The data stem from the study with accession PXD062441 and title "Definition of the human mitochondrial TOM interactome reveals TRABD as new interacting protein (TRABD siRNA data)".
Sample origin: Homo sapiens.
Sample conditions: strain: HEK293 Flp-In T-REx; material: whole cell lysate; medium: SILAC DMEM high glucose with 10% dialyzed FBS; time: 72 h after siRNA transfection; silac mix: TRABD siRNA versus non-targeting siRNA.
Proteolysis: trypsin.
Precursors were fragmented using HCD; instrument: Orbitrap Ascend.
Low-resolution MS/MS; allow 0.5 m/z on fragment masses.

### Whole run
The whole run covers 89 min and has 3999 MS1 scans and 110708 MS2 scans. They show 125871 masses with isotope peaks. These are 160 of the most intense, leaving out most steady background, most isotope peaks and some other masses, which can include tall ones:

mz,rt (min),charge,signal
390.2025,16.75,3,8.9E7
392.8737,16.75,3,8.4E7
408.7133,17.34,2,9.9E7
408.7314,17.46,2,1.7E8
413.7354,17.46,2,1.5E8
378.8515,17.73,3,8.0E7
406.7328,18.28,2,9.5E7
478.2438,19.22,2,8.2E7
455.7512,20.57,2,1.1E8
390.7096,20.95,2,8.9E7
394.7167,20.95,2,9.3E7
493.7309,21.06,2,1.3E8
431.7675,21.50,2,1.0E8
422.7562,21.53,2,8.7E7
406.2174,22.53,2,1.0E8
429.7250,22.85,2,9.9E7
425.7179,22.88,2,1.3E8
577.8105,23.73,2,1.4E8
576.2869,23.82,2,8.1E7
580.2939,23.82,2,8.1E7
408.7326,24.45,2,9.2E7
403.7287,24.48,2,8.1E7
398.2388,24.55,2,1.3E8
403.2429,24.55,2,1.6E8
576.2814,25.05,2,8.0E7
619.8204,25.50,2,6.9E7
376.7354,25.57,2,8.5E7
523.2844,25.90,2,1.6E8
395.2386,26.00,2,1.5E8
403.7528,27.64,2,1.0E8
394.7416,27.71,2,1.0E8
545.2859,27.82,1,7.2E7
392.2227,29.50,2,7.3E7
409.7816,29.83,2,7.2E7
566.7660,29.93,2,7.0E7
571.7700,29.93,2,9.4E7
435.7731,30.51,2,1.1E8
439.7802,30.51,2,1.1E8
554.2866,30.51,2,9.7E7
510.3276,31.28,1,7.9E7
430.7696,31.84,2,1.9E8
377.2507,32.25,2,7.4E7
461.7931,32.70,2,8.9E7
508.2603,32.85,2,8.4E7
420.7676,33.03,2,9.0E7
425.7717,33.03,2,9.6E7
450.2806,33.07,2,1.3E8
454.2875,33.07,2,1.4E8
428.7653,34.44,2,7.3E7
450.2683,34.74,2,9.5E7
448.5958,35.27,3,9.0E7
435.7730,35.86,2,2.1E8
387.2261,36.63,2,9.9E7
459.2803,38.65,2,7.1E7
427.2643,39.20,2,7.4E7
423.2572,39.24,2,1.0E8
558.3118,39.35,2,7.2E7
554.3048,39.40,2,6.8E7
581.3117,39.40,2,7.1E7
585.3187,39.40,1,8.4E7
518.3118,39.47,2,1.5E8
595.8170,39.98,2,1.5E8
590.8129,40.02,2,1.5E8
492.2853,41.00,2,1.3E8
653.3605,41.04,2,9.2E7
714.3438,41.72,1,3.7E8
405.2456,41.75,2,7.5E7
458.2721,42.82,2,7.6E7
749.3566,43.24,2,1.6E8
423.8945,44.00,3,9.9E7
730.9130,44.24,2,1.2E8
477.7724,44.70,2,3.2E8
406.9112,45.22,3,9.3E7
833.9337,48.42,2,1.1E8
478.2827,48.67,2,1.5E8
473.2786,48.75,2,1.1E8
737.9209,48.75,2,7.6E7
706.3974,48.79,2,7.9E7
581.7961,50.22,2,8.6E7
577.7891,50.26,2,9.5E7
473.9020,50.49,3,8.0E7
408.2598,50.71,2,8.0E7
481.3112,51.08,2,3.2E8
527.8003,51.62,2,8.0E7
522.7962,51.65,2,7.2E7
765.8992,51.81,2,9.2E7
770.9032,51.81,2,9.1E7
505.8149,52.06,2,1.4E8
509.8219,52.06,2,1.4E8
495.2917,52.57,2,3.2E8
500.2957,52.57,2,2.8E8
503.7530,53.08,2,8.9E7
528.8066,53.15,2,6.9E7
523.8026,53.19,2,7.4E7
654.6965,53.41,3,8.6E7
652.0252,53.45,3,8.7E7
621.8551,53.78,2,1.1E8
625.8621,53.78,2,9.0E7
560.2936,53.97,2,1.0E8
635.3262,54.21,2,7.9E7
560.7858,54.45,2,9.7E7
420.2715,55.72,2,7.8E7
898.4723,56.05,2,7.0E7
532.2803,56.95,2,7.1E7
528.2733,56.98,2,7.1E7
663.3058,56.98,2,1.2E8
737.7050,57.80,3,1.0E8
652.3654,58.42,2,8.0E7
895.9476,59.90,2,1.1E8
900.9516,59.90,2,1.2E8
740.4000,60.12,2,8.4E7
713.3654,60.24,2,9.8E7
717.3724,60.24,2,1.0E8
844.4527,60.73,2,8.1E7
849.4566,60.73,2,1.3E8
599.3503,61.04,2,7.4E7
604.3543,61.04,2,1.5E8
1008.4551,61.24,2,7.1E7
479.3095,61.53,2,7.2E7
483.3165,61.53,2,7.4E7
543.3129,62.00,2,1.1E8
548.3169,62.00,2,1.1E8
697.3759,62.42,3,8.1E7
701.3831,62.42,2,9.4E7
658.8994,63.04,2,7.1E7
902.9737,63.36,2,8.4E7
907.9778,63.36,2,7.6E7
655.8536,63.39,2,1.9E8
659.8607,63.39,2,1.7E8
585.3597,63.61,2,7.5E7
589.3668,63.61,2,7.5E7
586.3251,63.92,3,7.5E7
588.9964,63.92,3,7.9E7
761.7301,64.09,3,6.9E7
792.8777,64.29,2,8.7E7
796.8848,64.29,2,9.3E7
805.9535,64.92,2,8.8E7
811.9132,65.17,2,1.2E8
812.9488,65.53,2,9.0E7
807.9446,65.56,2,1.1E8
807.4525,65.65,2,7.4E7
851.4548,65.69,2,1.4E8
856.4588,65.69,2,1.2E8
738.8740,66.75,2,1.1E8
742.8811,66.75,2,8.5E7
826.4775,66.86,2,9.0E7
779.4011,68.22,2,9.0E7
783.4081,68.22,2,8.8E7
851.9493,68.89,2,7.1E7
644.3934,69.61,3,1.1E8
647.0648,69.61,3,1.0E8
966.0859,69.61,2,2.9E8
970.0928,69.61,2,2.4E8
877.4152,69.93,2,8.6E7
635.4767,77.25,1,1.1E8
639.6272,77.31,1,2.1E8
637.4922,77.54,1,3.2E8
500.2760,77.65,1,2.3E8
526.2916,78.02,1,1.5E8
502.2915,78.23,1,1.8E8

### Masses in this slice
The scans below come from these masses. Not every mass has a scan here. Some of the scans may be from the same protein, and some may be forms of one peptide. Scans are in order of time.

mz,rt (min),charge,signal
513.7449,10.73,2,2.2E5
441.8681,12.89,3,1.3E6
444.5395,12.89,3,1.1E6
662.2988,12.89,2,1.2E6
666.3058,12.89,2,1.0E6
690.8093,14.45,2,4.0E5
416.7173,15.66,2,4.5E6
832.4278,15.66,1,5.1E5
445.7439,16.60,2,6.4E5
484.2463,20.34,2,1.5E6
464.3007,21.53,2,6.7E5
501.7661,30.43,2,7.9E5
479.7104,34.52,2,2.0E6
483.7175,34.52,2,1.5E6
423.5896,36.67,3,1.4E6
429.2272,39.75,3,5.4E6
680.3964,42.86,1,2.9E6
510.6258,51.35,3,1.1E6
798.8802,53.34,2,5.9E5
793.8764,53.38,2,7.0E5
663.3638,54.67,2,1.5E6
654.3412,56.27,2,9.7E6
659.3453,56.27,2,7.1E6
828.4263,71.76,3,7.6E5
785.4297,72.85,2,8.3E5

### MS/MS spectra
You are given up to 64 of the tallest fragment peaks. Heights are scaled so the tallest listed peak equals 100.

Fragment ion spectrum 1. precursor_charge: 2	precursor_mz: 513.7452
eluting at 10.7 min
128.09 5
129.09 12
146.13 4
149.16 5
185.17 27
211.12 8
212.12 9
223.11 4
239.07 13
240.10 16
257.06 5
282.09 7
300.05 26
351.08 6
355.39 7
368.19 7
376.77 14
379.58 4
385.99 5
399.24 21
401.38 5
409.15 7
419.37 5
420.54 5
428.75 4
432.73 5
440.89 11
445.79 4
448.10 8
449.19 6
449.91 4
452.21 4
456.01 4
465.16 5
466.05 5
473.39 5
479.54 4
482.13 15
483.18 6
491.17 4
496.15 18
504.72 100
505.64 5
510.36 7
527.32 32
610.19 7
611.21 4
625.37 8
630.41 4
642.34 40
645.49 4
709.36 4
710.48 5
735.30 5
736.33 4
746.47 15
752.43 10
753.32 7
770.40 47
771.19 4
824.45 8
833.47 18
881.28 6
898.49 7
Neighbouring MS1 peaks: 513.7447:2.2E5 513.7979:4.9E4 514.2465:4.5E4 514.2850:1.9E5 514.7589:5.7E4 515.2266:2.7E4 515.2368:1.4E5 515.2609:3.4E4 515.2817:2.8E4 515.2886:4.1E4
Assignment: QQQDQVDR[Label:13C(6)15N(4)] (prob. 0.99)
Protein: Non-POU domain-containing octamer-binding protein (NONO, Q15233)
Peak identities: 504.72 precursor-H2O^2, 770.40 y6, 642.34 y5, 527.32 y4, 185.17 y1, 300.05 y2, 399.24 y3, 240.10 b2-NH3, 482.13 b4-H2O, 376.77 y6-H2O^2, 239.07 b2-H2O, 440.89 y7-H2O^2, 752.43 y6-H2O, 625.37 y5-NH3, 824.45 b7-H2O, 898.49 y7, 510.36 y4-NH3, 368.19 b3-NH3, 610.19 b5-H2O, 257.06 b2, 709.36 b6-H2O

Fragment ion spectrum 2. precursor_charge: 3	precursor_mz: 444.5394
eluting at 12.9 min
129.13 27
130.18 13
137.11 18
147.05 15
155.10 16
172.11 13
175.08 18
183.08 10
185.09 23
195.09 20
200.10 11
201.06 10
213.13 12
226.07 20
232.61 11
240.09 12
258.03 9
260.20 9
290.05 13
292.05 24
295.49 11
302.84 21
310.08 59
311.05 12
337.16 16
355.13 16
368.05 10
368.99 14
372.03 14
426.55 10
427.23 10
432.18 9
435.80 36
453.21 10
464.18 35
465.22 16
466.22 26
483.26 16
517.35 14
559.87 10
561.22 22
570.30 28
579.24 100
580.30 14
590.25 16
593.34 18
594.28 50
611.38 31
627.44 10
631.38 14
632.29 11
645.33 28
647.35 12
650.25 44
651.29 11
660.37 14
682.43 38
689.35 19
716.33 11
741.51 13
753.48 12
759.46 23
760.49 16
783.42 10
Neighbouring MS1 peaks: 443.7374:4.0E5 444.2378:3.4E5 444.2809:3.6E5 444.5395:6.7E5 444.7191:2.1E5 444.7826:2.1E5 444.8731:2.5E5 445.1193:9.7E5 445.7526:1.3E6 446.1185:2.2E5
Assignment: HGDPGDAAQQEAK[Label:13C(6)15N(2)] (prob. 0.99)
Protein: Programmed cell death protein 5 (PDCD5, O14737)
Peak identities: 579.24 b6, 310.08 b3, 594.28 y5-NH3, 650.25 b7, 682.43 y6, 464.18 b5, 611.38 y5, 466.22 y4-NH3, 226.07 y2, 195.09 b2, 137.11 y1-H2O, 593.34 y5-H2O, 155.10 y1, 337.16 y3-H2O, 355.13 y3, 483.26 y4, 580.30 b6+i, 290.05 b6^2, 753.48 y7, 232.61 b5^2, 651.29 b7+i

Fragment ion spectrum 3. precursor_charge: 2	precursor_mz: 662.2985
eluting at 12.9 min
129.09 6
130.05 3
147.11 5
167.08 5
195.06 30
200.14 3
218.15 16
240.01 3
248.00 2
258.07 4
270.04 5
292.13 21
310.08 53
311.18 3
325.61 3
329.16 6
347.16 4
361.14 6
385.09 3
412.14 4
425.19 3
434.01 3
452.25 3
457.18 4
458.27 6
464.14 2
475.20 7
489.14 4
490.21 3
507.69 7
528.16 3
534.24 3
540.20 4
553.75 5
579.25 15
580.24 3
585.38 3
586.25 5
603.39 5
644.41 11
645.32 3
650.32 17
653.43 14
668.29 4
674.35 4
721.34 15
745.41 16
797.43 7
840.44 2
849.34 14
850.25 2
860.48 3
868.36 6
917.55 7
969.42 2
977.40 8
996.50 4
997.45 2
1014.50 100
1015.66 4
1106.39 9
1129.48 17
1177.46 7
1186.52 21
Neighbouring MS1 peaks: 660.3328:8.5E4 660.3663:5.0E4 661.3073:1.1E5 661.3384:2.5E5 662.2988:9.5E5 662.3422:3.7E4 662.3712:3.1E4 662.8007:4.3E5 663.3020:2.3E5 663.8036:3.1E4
Against scan 2, this peptide measures about 8.01 Da lighter. Shared peaks include scan 2's b2, b3, b5, b6 and b7. Shifted by that mass: scan 2's y1 to 147.11, y2 to 218.15, y3 to 347.16, y4 to 475.20, y5 to 603.39.
Assignment: HGDPGDAAQQEAK (prob. 0.99)
Protein: Programmed cell death protein 5 (PDCD5, O14737)
Peak identities: 1014.50 y10, 310.08 b3, 195.06 b2, 292.13 b3-H2O, 1186.52 y12, 650.32 b7, 1129.48 y11, 218.15 y2, 745.41 y7, 579.25 b6, 721.34 b8, 849.34 b9, 653.43 precursor-H2O^2, 1106.39 b11, 977.40 b10, 1177.46 b12, 475.20 y4, 917.55 y9, 129.09 y1-H2O, 458.27 y4-NH3, 603.39 y5, 586.25 y5-NH3, 147.11 y1, 167.08 a2, 996.50 y10-H2O, 347.16 y3, 674.35 y6, 457.18 y4-H2O, 1015.66 y10+i, 860.48 y8, 200.14 y2-H2O, 580.24 b6+i, 464.14 b5, 850.25 b9+i

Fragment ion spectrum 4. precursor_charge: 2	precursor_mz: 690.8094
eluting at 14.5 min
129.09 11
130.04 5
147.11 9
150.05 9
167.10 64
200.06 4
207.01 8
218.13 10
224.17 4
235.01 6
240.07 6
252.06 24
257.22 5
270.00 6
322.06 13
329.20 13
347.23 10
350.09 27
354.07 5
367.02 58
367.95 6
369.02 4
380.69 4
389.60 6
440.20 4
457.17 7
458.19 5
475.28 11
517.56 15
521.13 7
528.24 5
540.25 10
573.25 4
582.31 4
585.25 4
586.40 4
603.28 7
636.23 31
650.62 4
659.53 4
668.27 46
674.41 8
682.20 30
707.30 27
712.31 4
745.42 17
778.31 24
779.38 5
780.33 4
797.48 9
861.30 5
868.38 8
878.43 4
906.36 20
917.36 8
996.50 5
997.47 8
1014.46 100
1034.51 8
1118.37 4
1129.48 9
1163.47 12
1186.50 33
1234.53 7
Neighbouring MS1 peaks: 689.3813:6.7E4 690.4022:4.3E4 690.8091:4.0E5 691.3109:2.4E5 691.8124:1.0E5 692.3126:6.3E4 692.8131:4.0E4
Against scan 3, this peptide measures about 57.02 Da heavier. The peaks in common include that scan's y4, y5, y6, y7, y9, y10, y11 and y12. Shifted by that mass: that scan's b2 to 252.06, b3 to 367.02, b5 to 521.13, b6 to 636.23, b7 to 707.30.
Assignment: [Carbamidomethyl]-HGDPGDAAQQEAK (prob. 0.80) / H[Carbamidomethyl]GDPGDAAQQEAK (prob. 0.10)
Same sequence; the site is what is uncertain.
Protein: Programmed cell death protein 5 (PDCD5, O14737)
Peak identities (top candidate): 1014.46 y10, 167.10 a1, 367.02 b3, 1186.50 y12, 636.23 b6, 350.09 b3-NH3, 707.30 b7, 778.31 b8, 252.06 b2, 906.36 b9, 745.42 y7, 329.20 y3-H2O, 1163.47 b11, 475.28 y4, 129.09 y1-H2O, 347.23 y3, 218.13 y2, 1129.48 y11, 147.11 y1, 674.41 y6, 997.47 y10-NH3, 917.36 y9, 1034.51 b10, 457.17 y4-H2O, 1234.53 b12, 603.28 y5, 521.13 b5, 367.95 b3+i, 996.50 y10-H2O, 779.38 b8+i, 200.06 y2-H2O, 224.17 a2, 585.25 y5-H2O, 878.43 a9

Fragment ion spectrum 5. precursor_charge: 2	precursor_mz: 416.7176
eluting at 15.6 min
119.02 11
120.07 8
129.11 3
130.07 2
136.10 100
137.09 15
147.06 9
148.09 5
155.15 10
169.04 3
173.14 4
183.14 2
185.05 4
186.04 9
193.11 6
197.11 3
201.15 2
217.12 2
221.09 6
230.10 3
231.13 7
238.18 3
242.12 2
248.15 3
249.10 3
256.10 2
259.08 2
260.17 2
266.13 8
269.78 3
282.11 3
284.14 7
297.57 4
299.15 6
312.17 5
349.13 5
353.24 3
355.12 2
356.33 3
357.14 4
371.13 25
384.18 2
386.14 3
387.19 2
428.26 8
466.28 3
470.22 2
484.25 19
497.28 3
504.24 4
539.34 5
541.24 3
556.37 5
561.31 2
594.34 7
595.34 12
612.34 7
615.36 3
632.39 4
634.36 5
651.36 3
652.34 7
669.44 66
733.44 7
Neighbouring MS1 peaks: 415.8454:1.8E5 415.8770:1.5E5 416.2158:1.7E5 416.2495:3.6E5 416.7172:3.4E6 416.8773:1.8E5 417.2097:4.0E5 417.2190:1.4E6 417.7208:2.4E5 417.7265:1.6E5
Assignment: YGQLSEK[Label:13C(6)15N(2)] (prob. 0.99)
Protein: Programmed cell death protein 5 (PDCD5, O14737)
Peak identities: 669.44 y6, 371.13 y3, 484.25 y4, 595.34 y5-NH3, 155.15 y1, 266.13 y2-H2O, 652.34 y6-NH3, 612.34 y5, 284.14 y2, 594.34 y5-H2O, 193.11 a2, 221.09 b2, 349.13 b3, 466.28 y4-H2O, 651.36 y6-H2O

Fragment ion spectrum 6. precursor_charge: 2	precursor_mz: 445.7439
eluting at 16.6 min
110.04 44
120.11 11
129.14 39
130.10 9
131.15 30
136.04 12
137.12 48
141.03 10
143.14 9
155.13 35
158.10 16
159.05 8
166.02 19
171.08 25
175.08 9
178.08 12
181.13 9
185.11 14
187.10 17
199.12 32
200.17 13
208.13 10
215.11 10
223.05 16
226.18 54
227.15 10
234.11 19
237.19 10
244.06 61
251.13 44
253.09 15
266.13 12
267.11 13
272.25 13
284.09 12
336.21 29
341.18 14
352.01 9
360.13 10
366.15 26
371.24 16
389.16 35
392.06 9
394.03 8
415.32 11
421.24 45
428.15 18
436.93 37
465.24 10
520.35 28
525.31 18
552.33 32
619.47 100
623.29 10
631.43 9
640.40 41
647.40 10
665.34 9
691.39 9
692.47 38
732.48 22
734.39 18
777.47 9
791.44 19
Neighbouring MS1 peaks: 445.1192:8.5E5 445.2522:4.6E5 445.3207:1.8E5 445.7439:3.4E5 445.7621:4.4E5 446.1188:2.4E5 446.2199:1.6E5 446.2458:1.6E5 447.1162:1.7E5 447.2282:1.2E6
Assignment: LHDALDAK[Label:13C(6)15N(2)] (prob. 0.99)
Protein: Fumarate hydratase, mitochondrial (FH, P07954)
Peak identities: 226.18 y2, 137.12 y1-H2O, 110.04 immonium H, 251.13 b2, 640.40 y6, 436.93 precursor-H2O^2, 389.16 y7^2, 155.13 y1, 366.15 b3, 525.31 y5, 341.18 y3, 208.13 y2-H2O, 623.29 y6-NH3, 647.40 b6-H2O, 665.34 b6, 777.47 y7

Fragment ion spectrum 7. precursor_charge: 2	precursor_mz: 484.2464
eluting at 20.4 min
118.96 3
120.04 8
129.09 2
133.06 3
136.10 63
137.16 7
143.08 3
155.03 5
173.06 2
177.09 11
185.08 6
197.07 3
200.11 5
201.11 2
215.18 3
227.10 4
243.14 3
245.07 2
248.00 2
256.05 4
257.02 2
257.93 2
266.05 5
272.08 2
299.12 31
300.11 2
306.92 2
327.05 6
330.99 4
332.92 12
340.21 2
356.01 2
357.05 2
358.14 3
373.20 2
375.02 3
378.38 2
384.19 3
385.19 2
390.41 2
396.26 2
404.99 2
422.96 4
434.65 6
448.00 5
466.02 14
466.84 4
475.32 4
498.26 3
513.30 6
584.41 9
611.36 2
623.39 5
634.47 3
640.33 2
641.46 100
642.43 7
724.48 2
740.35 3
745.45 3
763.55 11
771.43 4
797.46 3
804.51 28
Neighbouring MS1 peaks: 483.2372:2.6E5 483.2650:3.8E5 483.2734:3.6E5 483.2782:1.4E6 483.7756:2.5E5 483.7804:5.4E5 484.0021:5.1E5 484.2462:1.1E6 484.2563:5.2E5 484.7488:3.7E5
Assignment: YYGAQTVR[Label:13C(6)15N(4)] (prob. 0.99)
Protein: Fumarate hydratase, mitochondrial (FH, P07954)
Peak identities: 641.46 y6, 299.12 a2, 804.51 y7, 584.41 y5, 642.43 y6+i, 513.30 y4, 327.05 b2, 185.08 y1, 623.39 y6-H2O, 384.19 b3

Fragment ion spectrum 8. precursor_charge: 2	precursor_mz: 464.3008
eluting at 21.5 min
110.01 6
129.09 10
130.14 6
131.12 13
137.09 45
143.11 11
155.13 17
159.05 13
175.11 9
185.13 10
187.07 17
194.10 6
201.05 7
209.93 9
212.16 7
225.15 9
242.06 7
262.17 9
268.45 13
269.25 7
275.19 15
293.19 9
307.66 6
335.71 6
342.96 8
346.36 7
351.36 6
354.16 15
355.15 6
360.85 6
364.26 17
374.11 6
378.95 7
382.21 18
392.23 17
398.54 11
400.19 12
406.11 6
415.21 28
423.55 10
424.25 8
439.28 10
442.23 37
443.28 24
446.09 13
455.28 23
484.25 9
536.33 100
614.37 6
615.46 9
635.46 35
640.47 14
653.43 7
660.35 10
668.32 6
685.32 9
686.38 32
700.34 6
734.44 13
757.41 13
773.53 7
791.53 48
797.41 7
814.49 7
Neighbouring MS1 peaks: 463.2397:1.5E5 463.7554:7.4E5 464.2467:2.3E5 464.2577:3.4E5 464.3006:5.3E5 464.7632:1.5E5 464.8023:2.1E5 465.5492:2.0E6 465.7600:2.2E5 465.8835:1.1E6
Assignment: K[Label:13C(6)15N(2)]GVVPGGGLK[Label:13C(6)15N(2)] (prob. 0.99)
Protein: Eukaryotic translation initiation factor 3 subunit J (EIF3J, O75822)
Peak identities: 536.33 y6, 791.53 y9, 137.09 y1-H2O, 635.46 y7, 455.28 precursor-H2O^2, 382.21 y4, 364.26 a4 or y4-H2O, 155.13 y1, 392.23 b4, 275.19 b3-H2O, 734.44 y8, 660.35 b8, 439.28 y5, 293.19 b3, 773.53 b9, 194.10 b2

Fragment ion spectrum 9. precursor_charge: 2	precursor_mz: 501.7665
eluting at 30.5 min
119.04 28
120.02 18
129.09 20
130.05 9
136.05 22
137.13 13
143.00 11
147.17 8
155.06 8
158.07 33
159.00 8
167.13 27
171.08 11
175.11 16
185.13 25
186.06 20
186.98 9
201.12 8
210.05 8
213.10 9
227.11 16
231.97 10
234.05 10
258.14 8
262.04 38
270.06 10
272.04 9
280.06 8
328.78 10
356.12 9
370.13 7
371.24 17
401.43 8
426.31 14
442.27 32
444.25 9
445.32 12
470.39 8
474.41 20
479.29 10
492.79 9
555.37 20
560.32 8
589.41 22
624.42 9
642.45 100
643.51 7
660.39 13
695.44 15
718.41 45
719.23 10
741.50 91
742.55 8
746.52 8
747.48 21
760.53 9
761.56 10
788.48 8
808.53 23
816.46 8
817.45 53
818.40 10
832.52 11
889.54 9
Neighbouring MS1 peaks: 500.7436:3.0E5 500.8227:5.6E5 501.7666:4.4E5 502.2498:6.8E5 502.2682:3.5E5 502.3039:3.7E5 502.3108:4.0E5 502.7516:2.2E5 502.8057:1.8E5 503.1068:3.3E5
Assignment: TC[Carbamidomethyl]VSLAVSR[Label:13C(6)15N(4)] (prob. 0.99)
Protein: AP-2 complex subunit alpha-1 (AP2A1, O95782)
Peak identities: 642.45 y6, 741.50 y7, 262.04 b2, 442.27 y4, 167.13 y1-H2O, 185.13 y1, 555.37 y5, 371.24 y3, 234.05 a2, 492.79 precursor-H2O^2, 272.04 y2, 624.42 y6-H2O, 742.55 y7+i, 643.51 y6+i

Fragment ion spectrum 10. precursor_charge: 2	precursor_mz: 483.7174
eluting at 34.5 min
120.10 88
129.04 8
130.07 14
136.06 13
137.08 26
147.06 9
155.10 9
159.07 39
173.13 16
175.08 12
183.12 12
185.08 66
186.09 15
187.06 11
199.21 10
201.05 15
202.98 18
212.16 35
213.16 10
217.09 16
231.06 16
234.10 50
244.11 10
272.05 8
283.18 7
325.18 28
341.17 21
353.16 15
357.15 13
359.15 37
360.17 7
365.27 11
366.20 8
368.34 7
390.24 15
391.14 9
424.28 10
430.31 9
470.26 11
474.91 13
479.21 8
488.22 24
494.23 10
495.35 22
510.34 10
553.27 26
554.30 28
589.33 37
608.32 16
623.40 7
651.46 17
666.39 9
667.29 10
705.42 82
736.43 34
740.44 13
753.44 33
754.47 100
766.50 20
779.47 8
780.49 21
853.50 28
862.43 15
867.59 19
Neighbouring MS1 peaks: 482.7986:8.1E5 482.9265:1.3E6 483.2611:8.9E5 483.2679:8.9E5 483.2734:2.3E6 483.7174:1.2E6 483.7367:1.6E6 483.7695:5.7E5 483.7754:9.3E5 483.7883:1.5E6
Assignment: DDFTEFGK[Label:13C(6)15N(2)] (prob. 0.99)
Protein: Eukaryotic translation initiation factor 3 subunit J (EIF3J, O75822)
Peak identities: 120.10 immonium F, 589.33 y5, 359.15 y3, 212.16 y2, 736.43 y6, 137.08 y1-H2O, 488.22 y4, 202.98 a2, 608.32 b5, 231.06 b2, 474.91 precursor-H2O^2, 470.26 y4-H2O, 155.10 y1, 479.21 b4

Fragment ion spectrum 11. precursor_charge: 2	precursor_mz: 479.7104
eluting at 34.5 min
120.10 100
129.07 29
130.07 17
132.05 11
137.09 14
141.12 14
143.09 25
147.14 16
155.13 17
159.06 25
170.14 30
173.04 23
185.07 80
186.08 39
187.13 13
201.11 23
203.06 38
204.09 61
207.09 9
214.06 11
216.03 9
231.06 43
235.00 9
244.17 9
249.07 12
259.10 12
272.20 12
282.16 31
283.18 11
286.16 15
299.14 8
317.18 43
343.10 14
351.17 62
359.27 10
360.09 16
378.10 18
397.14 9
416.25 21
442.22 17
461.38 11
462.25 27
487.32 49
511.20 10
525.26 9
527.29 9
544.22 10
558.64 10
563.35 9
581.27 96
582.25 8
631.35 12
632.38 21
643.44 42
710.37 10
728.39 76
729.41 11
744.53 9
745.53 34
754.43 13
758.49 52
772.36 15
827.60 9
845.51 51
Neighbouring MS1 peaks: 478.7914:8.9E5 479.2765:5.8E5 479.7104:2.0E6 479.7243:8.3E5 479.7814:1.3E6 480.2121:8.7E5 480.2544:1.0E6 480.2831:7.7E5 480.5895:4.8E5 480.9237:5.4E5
Compared with scan 10, this peptide measures about 8.01 Da lighter. The peaks in common include that scan's b2. Moved by the same mass: that scan's y1 to 147.14, y2 to 204.09, y3 to 351.17, y5 to 581.27, y6 to 728.39.
Assignment: DDFTEFGK (prob. 0.99)
Protein: Eukaryotic translation initiation factor 3 subunit J (EIF3J, O75822)
Peak identities: 120.10 immonium F, 581.27 y5, 728.39 y6, 351.17 y3, 204.09 y2, 231.06 b2, 203.06 a2, 129.07 y1-H2O, 462.25 y4-H2O, 378.10 b3, 360.09 b3-H2O, 147.14 y1, 729.41 y6+i, 710.37 y6-H2O, 582.25 y5+i

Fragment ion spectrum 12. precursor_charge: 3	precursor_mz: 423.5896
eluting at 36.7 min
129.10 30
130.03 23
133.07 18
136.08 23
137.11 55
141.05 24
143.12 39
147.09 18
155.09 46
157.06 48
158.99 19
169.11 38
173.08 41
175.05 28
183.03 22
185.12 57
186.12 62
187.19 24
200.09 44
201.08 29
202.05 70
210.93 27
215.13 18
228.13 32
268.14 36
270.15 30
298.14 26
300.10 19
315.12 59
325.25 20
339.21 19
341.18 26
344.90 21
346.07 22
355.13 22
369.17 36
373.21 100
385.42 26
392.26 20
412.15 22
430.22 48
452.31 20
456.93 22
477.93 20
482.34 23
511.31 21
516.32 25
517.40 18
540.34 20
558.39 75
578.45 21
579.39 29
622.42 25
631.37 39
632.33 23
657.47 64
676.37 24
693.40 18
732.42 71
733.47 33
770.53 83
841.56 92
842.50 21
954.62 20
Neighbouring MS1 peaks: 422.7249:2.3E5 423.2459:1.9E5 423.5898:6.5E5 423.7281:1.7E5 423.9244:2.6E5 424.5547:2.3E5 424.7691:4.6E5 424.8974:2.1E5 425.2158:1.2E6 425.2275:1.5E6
Assignment: LSNLALVK[Carbamidomethyl]PEK (prob. 0.55) / LSNLALVKPE[Carbamidomethyl]K (prob. 0.20)
Same sequence; the site is what is uncertain.
Protein: Programmed cell death protein 5 (PDCD5, O14737), if the peptide is right
Peak identities (top candidate): 373.21 y3, 841.56 y7, 770.53 y6, 558.39 y4, 657.47 y5, 315.12 b3, 173.08 a2, 129.10 y1-H2O, 298.14 b3-NH3, 842.50 y7+i, 578.45 y10^2, 477.93 y8^2, 954.62 y8, 540.34 y4-H2O, 147.09 y1

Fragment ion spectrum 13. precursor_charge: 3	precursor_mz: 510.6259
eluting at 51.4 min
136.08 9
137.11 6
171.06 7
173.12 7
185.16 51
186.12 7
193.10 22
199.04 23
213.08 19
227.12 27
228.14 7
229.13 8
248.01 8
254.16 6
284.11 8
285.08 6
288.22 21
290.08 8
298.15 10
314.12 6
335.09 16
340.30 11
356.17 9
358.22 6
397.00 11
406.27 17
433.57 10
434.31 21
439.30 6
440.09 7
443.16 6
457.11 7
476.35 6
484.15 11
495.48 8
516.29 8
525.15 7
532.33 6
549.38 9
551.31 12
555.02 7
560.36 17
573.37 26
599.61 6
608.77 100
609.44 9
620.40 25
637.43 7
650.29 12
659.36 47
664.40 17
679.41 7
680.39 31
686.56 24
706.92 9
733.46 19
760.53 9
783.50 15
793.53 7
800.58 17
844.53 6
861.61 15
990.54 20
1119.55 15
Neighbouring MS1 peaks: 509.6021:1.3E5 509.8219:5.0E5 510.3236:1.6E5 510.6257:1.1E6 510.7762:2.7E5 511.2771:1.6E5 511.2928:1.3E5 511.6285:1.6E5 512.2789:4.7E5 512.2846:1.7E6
Assignment: VLTPEEQLADK[Label:13C(6)15N(2)]LR[Label:13C(6)15N(4)] (prob. 0.99)
Protein: Eukaryotic translation initiation factor 3 subunit J (EIF3J, O75822)
Peak identities: 608.77 y10^2, 185.16 y1, 659.36 y11^2, 620.40 y5, 434.31 y3, 288.22 y7^3, 990.54 y8, 733.46 y6, 213.08 b2, 406.27 y10^3, 664.40 b12-H2O^2, 560.36 y9^2, 335.09 b6^2, 1119.55 y9, 861.61 y7, 551.31 y9-H2O^2, 298.15 y2, 706.92 y12-H2O^2, 549.38 y4, 844.53 y7-NH3, 314.12 b3, 358.22 y6-H2O^2, 532.33 y4-NH3

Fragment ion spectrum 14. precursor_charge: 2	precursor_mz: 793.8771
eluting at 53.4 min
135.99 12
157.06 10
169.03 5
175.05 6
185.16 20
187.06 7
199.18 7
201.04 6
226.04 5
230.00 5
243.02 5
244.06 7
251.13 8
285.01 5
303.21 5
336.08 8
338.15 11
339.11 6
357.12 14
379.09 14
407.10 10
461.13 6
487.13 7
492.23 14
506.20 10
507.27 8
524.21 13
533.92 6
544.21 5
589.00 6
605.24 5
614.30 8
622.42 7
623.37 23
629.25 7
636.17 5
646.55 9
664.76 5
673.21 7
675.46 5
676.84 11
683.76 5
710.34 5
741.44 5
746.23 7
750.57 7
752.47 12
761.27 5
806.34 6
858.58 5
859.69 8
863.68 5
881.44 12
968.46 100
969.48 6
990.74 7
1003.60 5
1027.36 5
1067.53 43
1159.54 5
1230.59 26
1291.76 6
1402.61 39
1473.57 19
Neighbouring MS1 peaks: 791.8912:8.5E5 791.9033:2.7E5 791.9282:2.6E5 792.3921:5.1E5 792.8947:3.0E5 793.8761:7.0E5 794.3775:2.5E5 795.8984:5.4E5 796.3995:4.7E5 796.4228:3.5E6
Assignment: IAGDYVSEEVWYR (prob. 0.99)
Protein: AP-2 complex subunit alpha-1 (AP2A1, O95782) (or a close relative)
Peak identities: 968.46 y7, 1067.53 y8, 1402.61 y11, 1230.59 y9, 623.37 y4, 185.16 b2, 1473.57 y12, 357.12 b4, 492.23 a5, 524.21 y3, 881.44 y6, 752.47 y5, 135.99 immonium Y, 338.15 y2, 506.20 y3-H2O, 157.06 a2 or y1-H2O, 969.48 y7+i, 175.05 y1, 605.24 y4-H2O

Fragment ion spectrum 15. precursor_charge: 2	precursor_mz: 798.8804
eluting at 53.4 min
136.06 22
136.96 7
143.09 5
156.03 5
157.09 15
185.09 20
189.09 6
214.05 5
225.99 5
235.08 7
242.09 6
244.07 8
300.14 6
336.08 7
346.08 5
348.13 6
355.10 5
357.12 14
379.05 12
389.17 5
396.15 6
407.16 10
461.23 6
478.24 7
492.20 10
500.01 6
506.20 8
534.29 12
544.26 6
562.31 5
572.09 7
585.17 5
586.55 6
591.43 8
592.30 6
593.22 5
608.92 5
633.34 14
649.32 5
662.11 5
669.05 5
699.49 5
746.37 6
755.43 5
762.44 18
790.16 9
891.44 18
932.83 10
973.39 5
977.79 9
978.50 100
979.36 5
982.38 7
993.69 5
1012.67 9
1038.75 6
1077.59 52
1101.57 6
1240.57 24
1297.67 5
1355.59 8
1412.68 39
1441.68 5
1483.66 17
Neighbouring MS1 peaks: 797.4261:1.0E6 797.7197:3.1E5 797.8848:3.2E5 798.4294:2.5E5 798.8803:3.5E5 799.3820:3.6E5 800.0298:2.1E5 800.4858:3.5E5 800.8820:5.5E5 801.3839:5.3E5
Relative to scan 14, the neutral mass is about 10.01 Da heavier. Shared peaks include that scan's b4. Moved by the same mass: that scan's y2 to 348.13, y3 to 534.29, y4 to 633.34, y5 to 762.44, y6 to 891.44.
Assignment: IAGDYVSEEVWYR[Label:13C(6)15N(4)] (prob. 0.99)
Protein: AP-2 complex subunit alpha-1 (AP2A1, O95782) (or a close relative)
Peak identities: 978.50 y7, 1077.59 y8, 1412.68 y11, 1240.57 y9, 136.06 immonium Y, 185.09 y1 or b2, 891.44 y6, 762.44 y5, 1483.66 y12, 157.09 a2, 633.34 y4, 357.12 b4, 534.29 y3, 492.20 a5, 790.16 precursor-H2O^2, 1355.59 y10, 348.13 y2, 242.09 b3, 979.36 y7+i

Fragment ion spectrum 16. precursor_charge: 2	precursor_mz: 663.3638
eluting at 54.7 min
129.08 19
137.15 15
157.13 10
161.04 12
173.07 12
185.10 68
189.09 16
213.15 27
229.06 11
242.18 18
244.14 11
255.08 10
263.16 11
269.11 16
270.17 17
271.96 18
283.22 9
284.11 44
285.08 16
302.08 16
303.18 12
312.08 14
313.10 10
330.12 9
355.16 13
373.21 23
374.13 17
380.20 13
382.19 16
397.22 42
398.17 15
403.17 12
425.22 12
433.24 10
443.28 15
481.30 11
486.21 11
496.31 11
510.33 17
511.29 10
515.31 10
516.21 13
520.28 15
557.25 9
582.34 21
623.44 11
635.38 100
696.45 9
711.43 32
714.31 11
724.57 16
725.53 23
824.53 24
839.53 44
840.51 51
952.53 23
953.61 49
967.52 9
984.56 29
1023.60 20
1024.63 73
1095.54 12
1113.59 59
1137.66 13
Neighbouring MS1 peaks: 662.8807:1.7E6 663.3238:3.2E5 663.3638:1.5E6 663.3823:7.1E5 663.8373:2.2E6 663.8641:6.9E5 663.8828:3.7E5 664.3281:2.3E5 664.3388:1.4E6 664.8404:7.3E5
Assignment: LVEC[Carbamidomethyl]LETVLNK[Label:13C(6)15N(2)] (prob. 0.99)
Protein: AP-2 complex subunit alpha-1 (AP2A1, O95782)
Peak identities: 185.10 a2, 1113.59 y9, 711.43 y6, 984.56 y8, 213.15 b2, 824.53 y7, 582.34 y5, 269.11 y2, 382.19 y3, 137.15 y1-H2O, 1095.54 y9-H2O, 481.30 y4, 967.52 y8-NH3

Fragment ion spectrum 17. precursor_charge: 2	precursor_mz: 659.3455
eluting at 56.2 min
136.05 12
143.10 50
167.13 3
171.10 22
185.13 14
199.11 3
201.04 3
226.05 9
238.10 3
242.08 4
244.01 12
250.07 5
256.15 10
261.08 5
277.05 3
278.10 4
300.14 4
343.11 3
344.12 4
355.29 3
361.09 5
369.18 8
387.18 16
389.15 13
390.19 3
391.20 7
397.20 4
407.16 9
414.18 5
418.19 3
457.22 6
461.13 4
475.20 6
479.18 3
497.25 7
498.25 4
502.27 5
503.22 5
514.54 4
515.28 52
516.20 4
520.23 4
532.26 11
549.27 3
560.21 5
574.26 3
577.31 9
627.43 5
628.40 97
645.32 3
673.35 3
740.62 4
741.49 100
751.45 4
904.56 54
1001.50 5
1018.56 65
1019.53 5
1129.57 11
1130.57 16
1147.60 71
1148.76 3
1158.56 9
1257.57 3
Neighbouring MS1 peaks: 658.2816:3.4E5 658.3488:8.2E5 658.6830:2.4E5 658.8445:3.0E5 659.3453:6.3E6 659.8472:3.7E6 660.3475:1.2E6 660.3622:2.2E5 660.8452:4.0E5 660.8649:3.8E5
Assignment: AVENYLIQMAR[Label:13C(6)15N(4)] (prob. 0.99)
Protein: Programmed cell death protein 5 (PDCD5, O14737)
Peak identities: 741.49 y6, 628.40 y5, 1147.60 y9, 1018.56 y8, 904.56 y7, 515.28 y4, 143.10 a2, 171.10 b2, 387.18 y3, 1130.57 y9-NH3, 185.13 y1, 136.05 immonium Y, 1129.57 y9-H2O, 256.15 y2, 577.31 b5, 369.18 y3-H2O, 497.25 y4-H2O, 560.21 b5-NH3, 1019.53 y8+i, 414.18 b4, 1001.50 y8-NH3, 397.20 b4-NH3, 300.14 b3, 516.20 y4+i, 238.10 y2-H2O, 1148.76 y9+i, 673.35 b6-NH3, 167.13 y1-H2O, 549.27 a5, 574.26 y9^2

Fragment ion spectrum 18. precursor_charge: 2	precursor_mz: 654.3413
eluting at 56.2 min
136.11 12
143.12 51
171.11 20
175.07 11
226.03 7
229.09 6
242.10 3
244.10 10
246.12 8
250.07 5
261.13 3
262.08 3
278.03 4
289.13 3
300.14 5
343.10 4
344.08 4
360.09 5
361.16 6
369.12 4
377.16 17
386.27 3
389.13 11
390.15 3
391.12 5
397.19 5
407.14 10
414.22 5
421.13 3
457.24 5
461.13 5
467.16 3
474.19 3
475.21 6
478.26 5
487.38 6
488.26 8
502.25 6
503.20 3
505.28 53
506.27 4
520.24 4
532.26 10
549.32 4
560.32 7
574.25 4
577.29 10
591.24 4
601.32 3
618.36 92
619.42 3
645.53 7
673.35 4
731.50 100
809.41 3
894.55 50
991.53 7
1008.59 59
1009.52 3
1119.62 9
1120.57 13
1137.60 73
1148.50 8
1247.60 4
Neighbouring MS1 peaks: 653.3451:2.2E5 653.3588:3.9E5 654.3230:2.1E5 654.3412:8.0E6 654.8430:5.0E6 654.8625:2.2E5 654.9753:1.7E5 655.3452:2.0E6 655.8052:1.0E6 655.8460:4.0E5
Against scan 17, this peptide measures about 10.01 Da lighter. Shared peaks include that scan's b2, b3, b4 and b5. Moved by the same mass: that scan's y1 to 175.07, y2 to 246.12, y3 to 377.16, y4 to 505.28, y5 to 618.36.
Assignment: AVENYLIQMAR (prob. 0.99)
Protein: Programmed cell death protein 5 (PDCD5, O14737)
Peak identities: 731.50 y6, 618.36 y5, 1137.60 y9, 1008.59 y8, 505.28 y4, 143.12 a2, 894.55 y7, 171.11 b2, 377.16 y3, 1120.57 y9-NH3, 136.11 immonium Y, 175.07 y1, 577.29 b5, 1119.62 y9-H2O, 488.26 y4-NH3, 246.12 y2, 991.53 y8-NH3, 645.53 precursor-H2O^2, 229.09 y2-NH3, 397.19 b4-NH3, 414.22 b4, 300.14 b3, 506.27 y4+i, 673.35 b6-NH3, 549.32 a5, 601.32 y5-NH3, 619.42 y5+i, 386.27 a4, 1009.52 y8+i

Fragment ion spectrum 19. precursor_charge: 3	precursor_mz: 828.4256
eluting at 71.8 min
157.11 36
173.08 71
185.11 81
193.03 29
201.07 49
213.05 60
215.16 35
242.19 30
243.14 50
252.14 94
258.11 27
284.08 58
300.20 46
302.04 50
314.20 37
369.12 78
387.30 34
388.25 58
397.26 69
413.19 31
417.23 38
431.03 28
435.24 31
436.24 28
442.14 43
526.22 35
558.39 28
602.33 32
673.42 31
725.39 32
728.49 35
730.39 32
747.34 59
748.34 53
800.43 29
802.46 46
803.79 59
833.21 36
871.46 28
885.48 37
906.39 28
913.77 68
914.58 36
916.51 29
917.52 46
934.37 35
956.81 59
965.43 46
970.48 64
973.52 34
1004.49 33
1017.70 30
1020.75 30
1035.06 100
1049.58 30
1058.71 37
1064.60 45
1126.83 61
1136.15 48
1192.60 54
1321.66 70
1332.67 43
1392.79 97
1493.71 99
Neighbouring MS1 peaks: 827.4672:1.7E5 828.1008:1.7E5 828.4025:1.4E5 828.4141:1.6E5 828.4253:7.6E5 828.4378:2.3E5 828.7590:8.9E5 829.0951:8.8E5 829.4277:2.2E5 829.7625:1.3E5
Assignment: ETAIELGYLTAEQFDEWVK[Label:13C(6)15N(2)]PK[Label:13C(6)15N(2)] (prob. 0.99)
Protein: Fumarate hydratase, mitochondrial (FH, P07954)
Peak identities: 1035.06 y17^2, 1493.71 y12, 1392.79 y11, 252.14 y2, 1321.66 y10, 913.77 y15^2, 970.48 y16^2, 213.05 b2-H2O, 747.34 y12^2, 803.79 y13^2, 388.25 y3, 284.08 b3-H2O, 1192.60 y9, 302.04 b3, 917.52 y7, 802.46 y6, 1064.60 y8, 885.48 y14^2, 526.22 b5-H2O, 673.42 y5, 906.39 b16^2

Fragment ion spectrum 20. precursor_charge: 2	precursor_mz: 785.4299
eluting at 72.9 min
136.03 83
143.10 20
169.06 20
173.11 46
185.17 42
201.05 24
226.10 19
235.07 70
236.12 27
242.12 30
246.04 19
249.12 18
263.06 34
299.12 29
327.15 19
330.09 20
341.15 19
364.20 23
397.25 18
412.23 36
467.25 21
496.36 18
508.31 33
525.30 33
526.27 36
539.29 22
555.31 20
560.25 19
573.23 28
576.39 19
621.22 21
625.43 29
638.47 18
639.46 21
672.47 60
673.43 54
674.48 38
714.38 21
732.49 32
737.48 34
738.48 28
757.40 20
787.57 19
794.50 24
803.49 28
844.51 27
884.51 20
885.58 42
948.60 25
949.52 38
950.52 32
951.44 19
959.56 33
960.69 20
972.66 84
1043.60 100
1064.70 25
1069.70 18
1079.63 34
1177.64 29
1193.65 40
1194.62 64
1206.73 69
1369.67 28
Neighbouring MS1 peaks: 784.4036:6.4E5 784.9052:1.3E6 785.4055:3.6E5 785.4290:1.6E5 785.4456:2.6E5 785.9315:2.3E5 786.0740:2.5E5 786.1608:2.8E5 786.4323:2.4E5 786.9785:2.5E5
Assignment: SLYYASFLEVLVR[Label:13C(6)15N(4)] (prob. 0.99)
Protein: Eukaryotic translation initiation factor 3 subunit J (EIF3J, O75822)
Peak identities: 1043.60 y9, 972.66 y8, 136.03 immonium Y, 1206.73 y10, 173.11 a2, 885.58 y7, 185.17 y1, 625.43 y5, 738.48 y6, 1369.67 y11, 201.05 b2, 364.20 b3, 496.36 y4, 397.25 y3

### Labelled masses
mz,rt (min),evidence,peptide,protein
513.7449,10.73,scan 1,QQQDQVDR[Label:13C(6)15N(4)],NONO
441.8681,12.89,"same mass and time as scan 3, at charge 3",HGDPGDAAQQEAK,PDCD5
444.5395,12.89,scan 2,HGDPGDAAQQEAK[Label:13C(6)15N(2)],PDCD5
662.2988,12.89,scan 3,HGDPGDAAQQEAK,PDCD5
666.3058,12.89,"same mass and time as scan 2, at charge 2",HGDPGDAAQQEAK[Label:13C(6)15N(2)],PDCD5
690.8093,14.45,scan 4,[Carbamidomethyl]-HGDPGDAAQQEAK (site uncertain),PDCD5
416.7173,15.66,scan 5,YGQLSEK[Label:13C(6)15N(2)],PDCD5
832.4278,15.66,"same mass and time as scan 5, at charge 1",YGQLSEK[Label:13C(6)15N(2)],PDCD5
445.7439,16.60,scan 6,LHDALDAK[Label:13C(6)15N(2)],FH
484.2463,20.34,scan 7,YYGAQTVR[Label:13C(6)15N(4)],FH
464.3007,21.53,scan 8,K[Label:13C(6)15N(2)]GVVPGGGLK[Label:13C(6)15N(2)],EIF3J
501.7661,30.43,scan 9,TC[Carbamidomethyl]VSLAVSR[Label:13C(6)15N(4)],AP2A1
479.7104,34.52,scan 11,DDFTEFGK,EIF3J
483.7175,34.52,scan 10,DDFTEFGK[Label:13C(6)15N(2)],EIF3J
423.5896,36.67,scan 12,LSNLALVK[Carbamidomethyl]PEK (uncertain),"PDCD5, if the peptide is right"
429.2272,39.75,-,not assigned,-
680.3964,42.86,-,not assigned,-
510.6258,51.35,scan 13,VLTPEEQLADK[Label:13C(6)15N(2)]LR[Label:13C(6)15N(4)],EIF3J
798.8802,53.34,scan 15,IAGDYVSEEVWYR[Label:13C(6)15N(4)],AP2A1 (or a close relative)
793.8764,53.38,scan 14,IAGDYVSEEVWYR,AP2A1 (or a close relative)
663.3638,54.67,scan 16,LVEC[Carbamidomethyl]LETVLNK[Label:13C(6)15N(2)],AP2A1
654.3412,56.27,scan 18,AVENYLIQMAR,PDCD5
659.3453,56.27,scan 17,AVENYLIQMAR[Label:13C(6)15N(4)],PDCD5
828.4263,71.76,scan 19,ETAIELGYLTAEQFDEWVK[Label:13C(6)15N(2)]PK[Label:13C(6)15N(2)],FH
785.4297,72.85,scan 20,SLYYASFLEVLVR[Label:13C(6)15N(4)],EIF3J

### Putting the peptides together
- Scans 2, 3, 4, 5, 17 and 18: 3 peptides of Programmed cell death protein 5 (PDCD5, O14737). These scans cover residues 21-33 and 69-86 of its 125 residues. Scan 12 may belong here too.
- Scans 6, 7 and 19: 3 peptides of Fumarate hydratase, mitochondrial (FH, P07954). These scans cover residues 67-74, 214-221 and 484-504 of its 510 residues.
- Scans 8, 10, 11, 13 and 20: 4 peptides of Eukaryotic translation initiation factor 3 subunit J (EIF3J, O75822). These scans cover residues 107-119, 154-161, 173-185 and 224-233 of its 258 residues.
- Scans 9, 14, 15 and 16: 3 peptides of AP-2 complex subunit alpha-1 (AP2A1, O95782). These scans cover residues 224-232, 280-290 and 452-464 of its 977 residues. 1 of the peptides could also come from a close relative.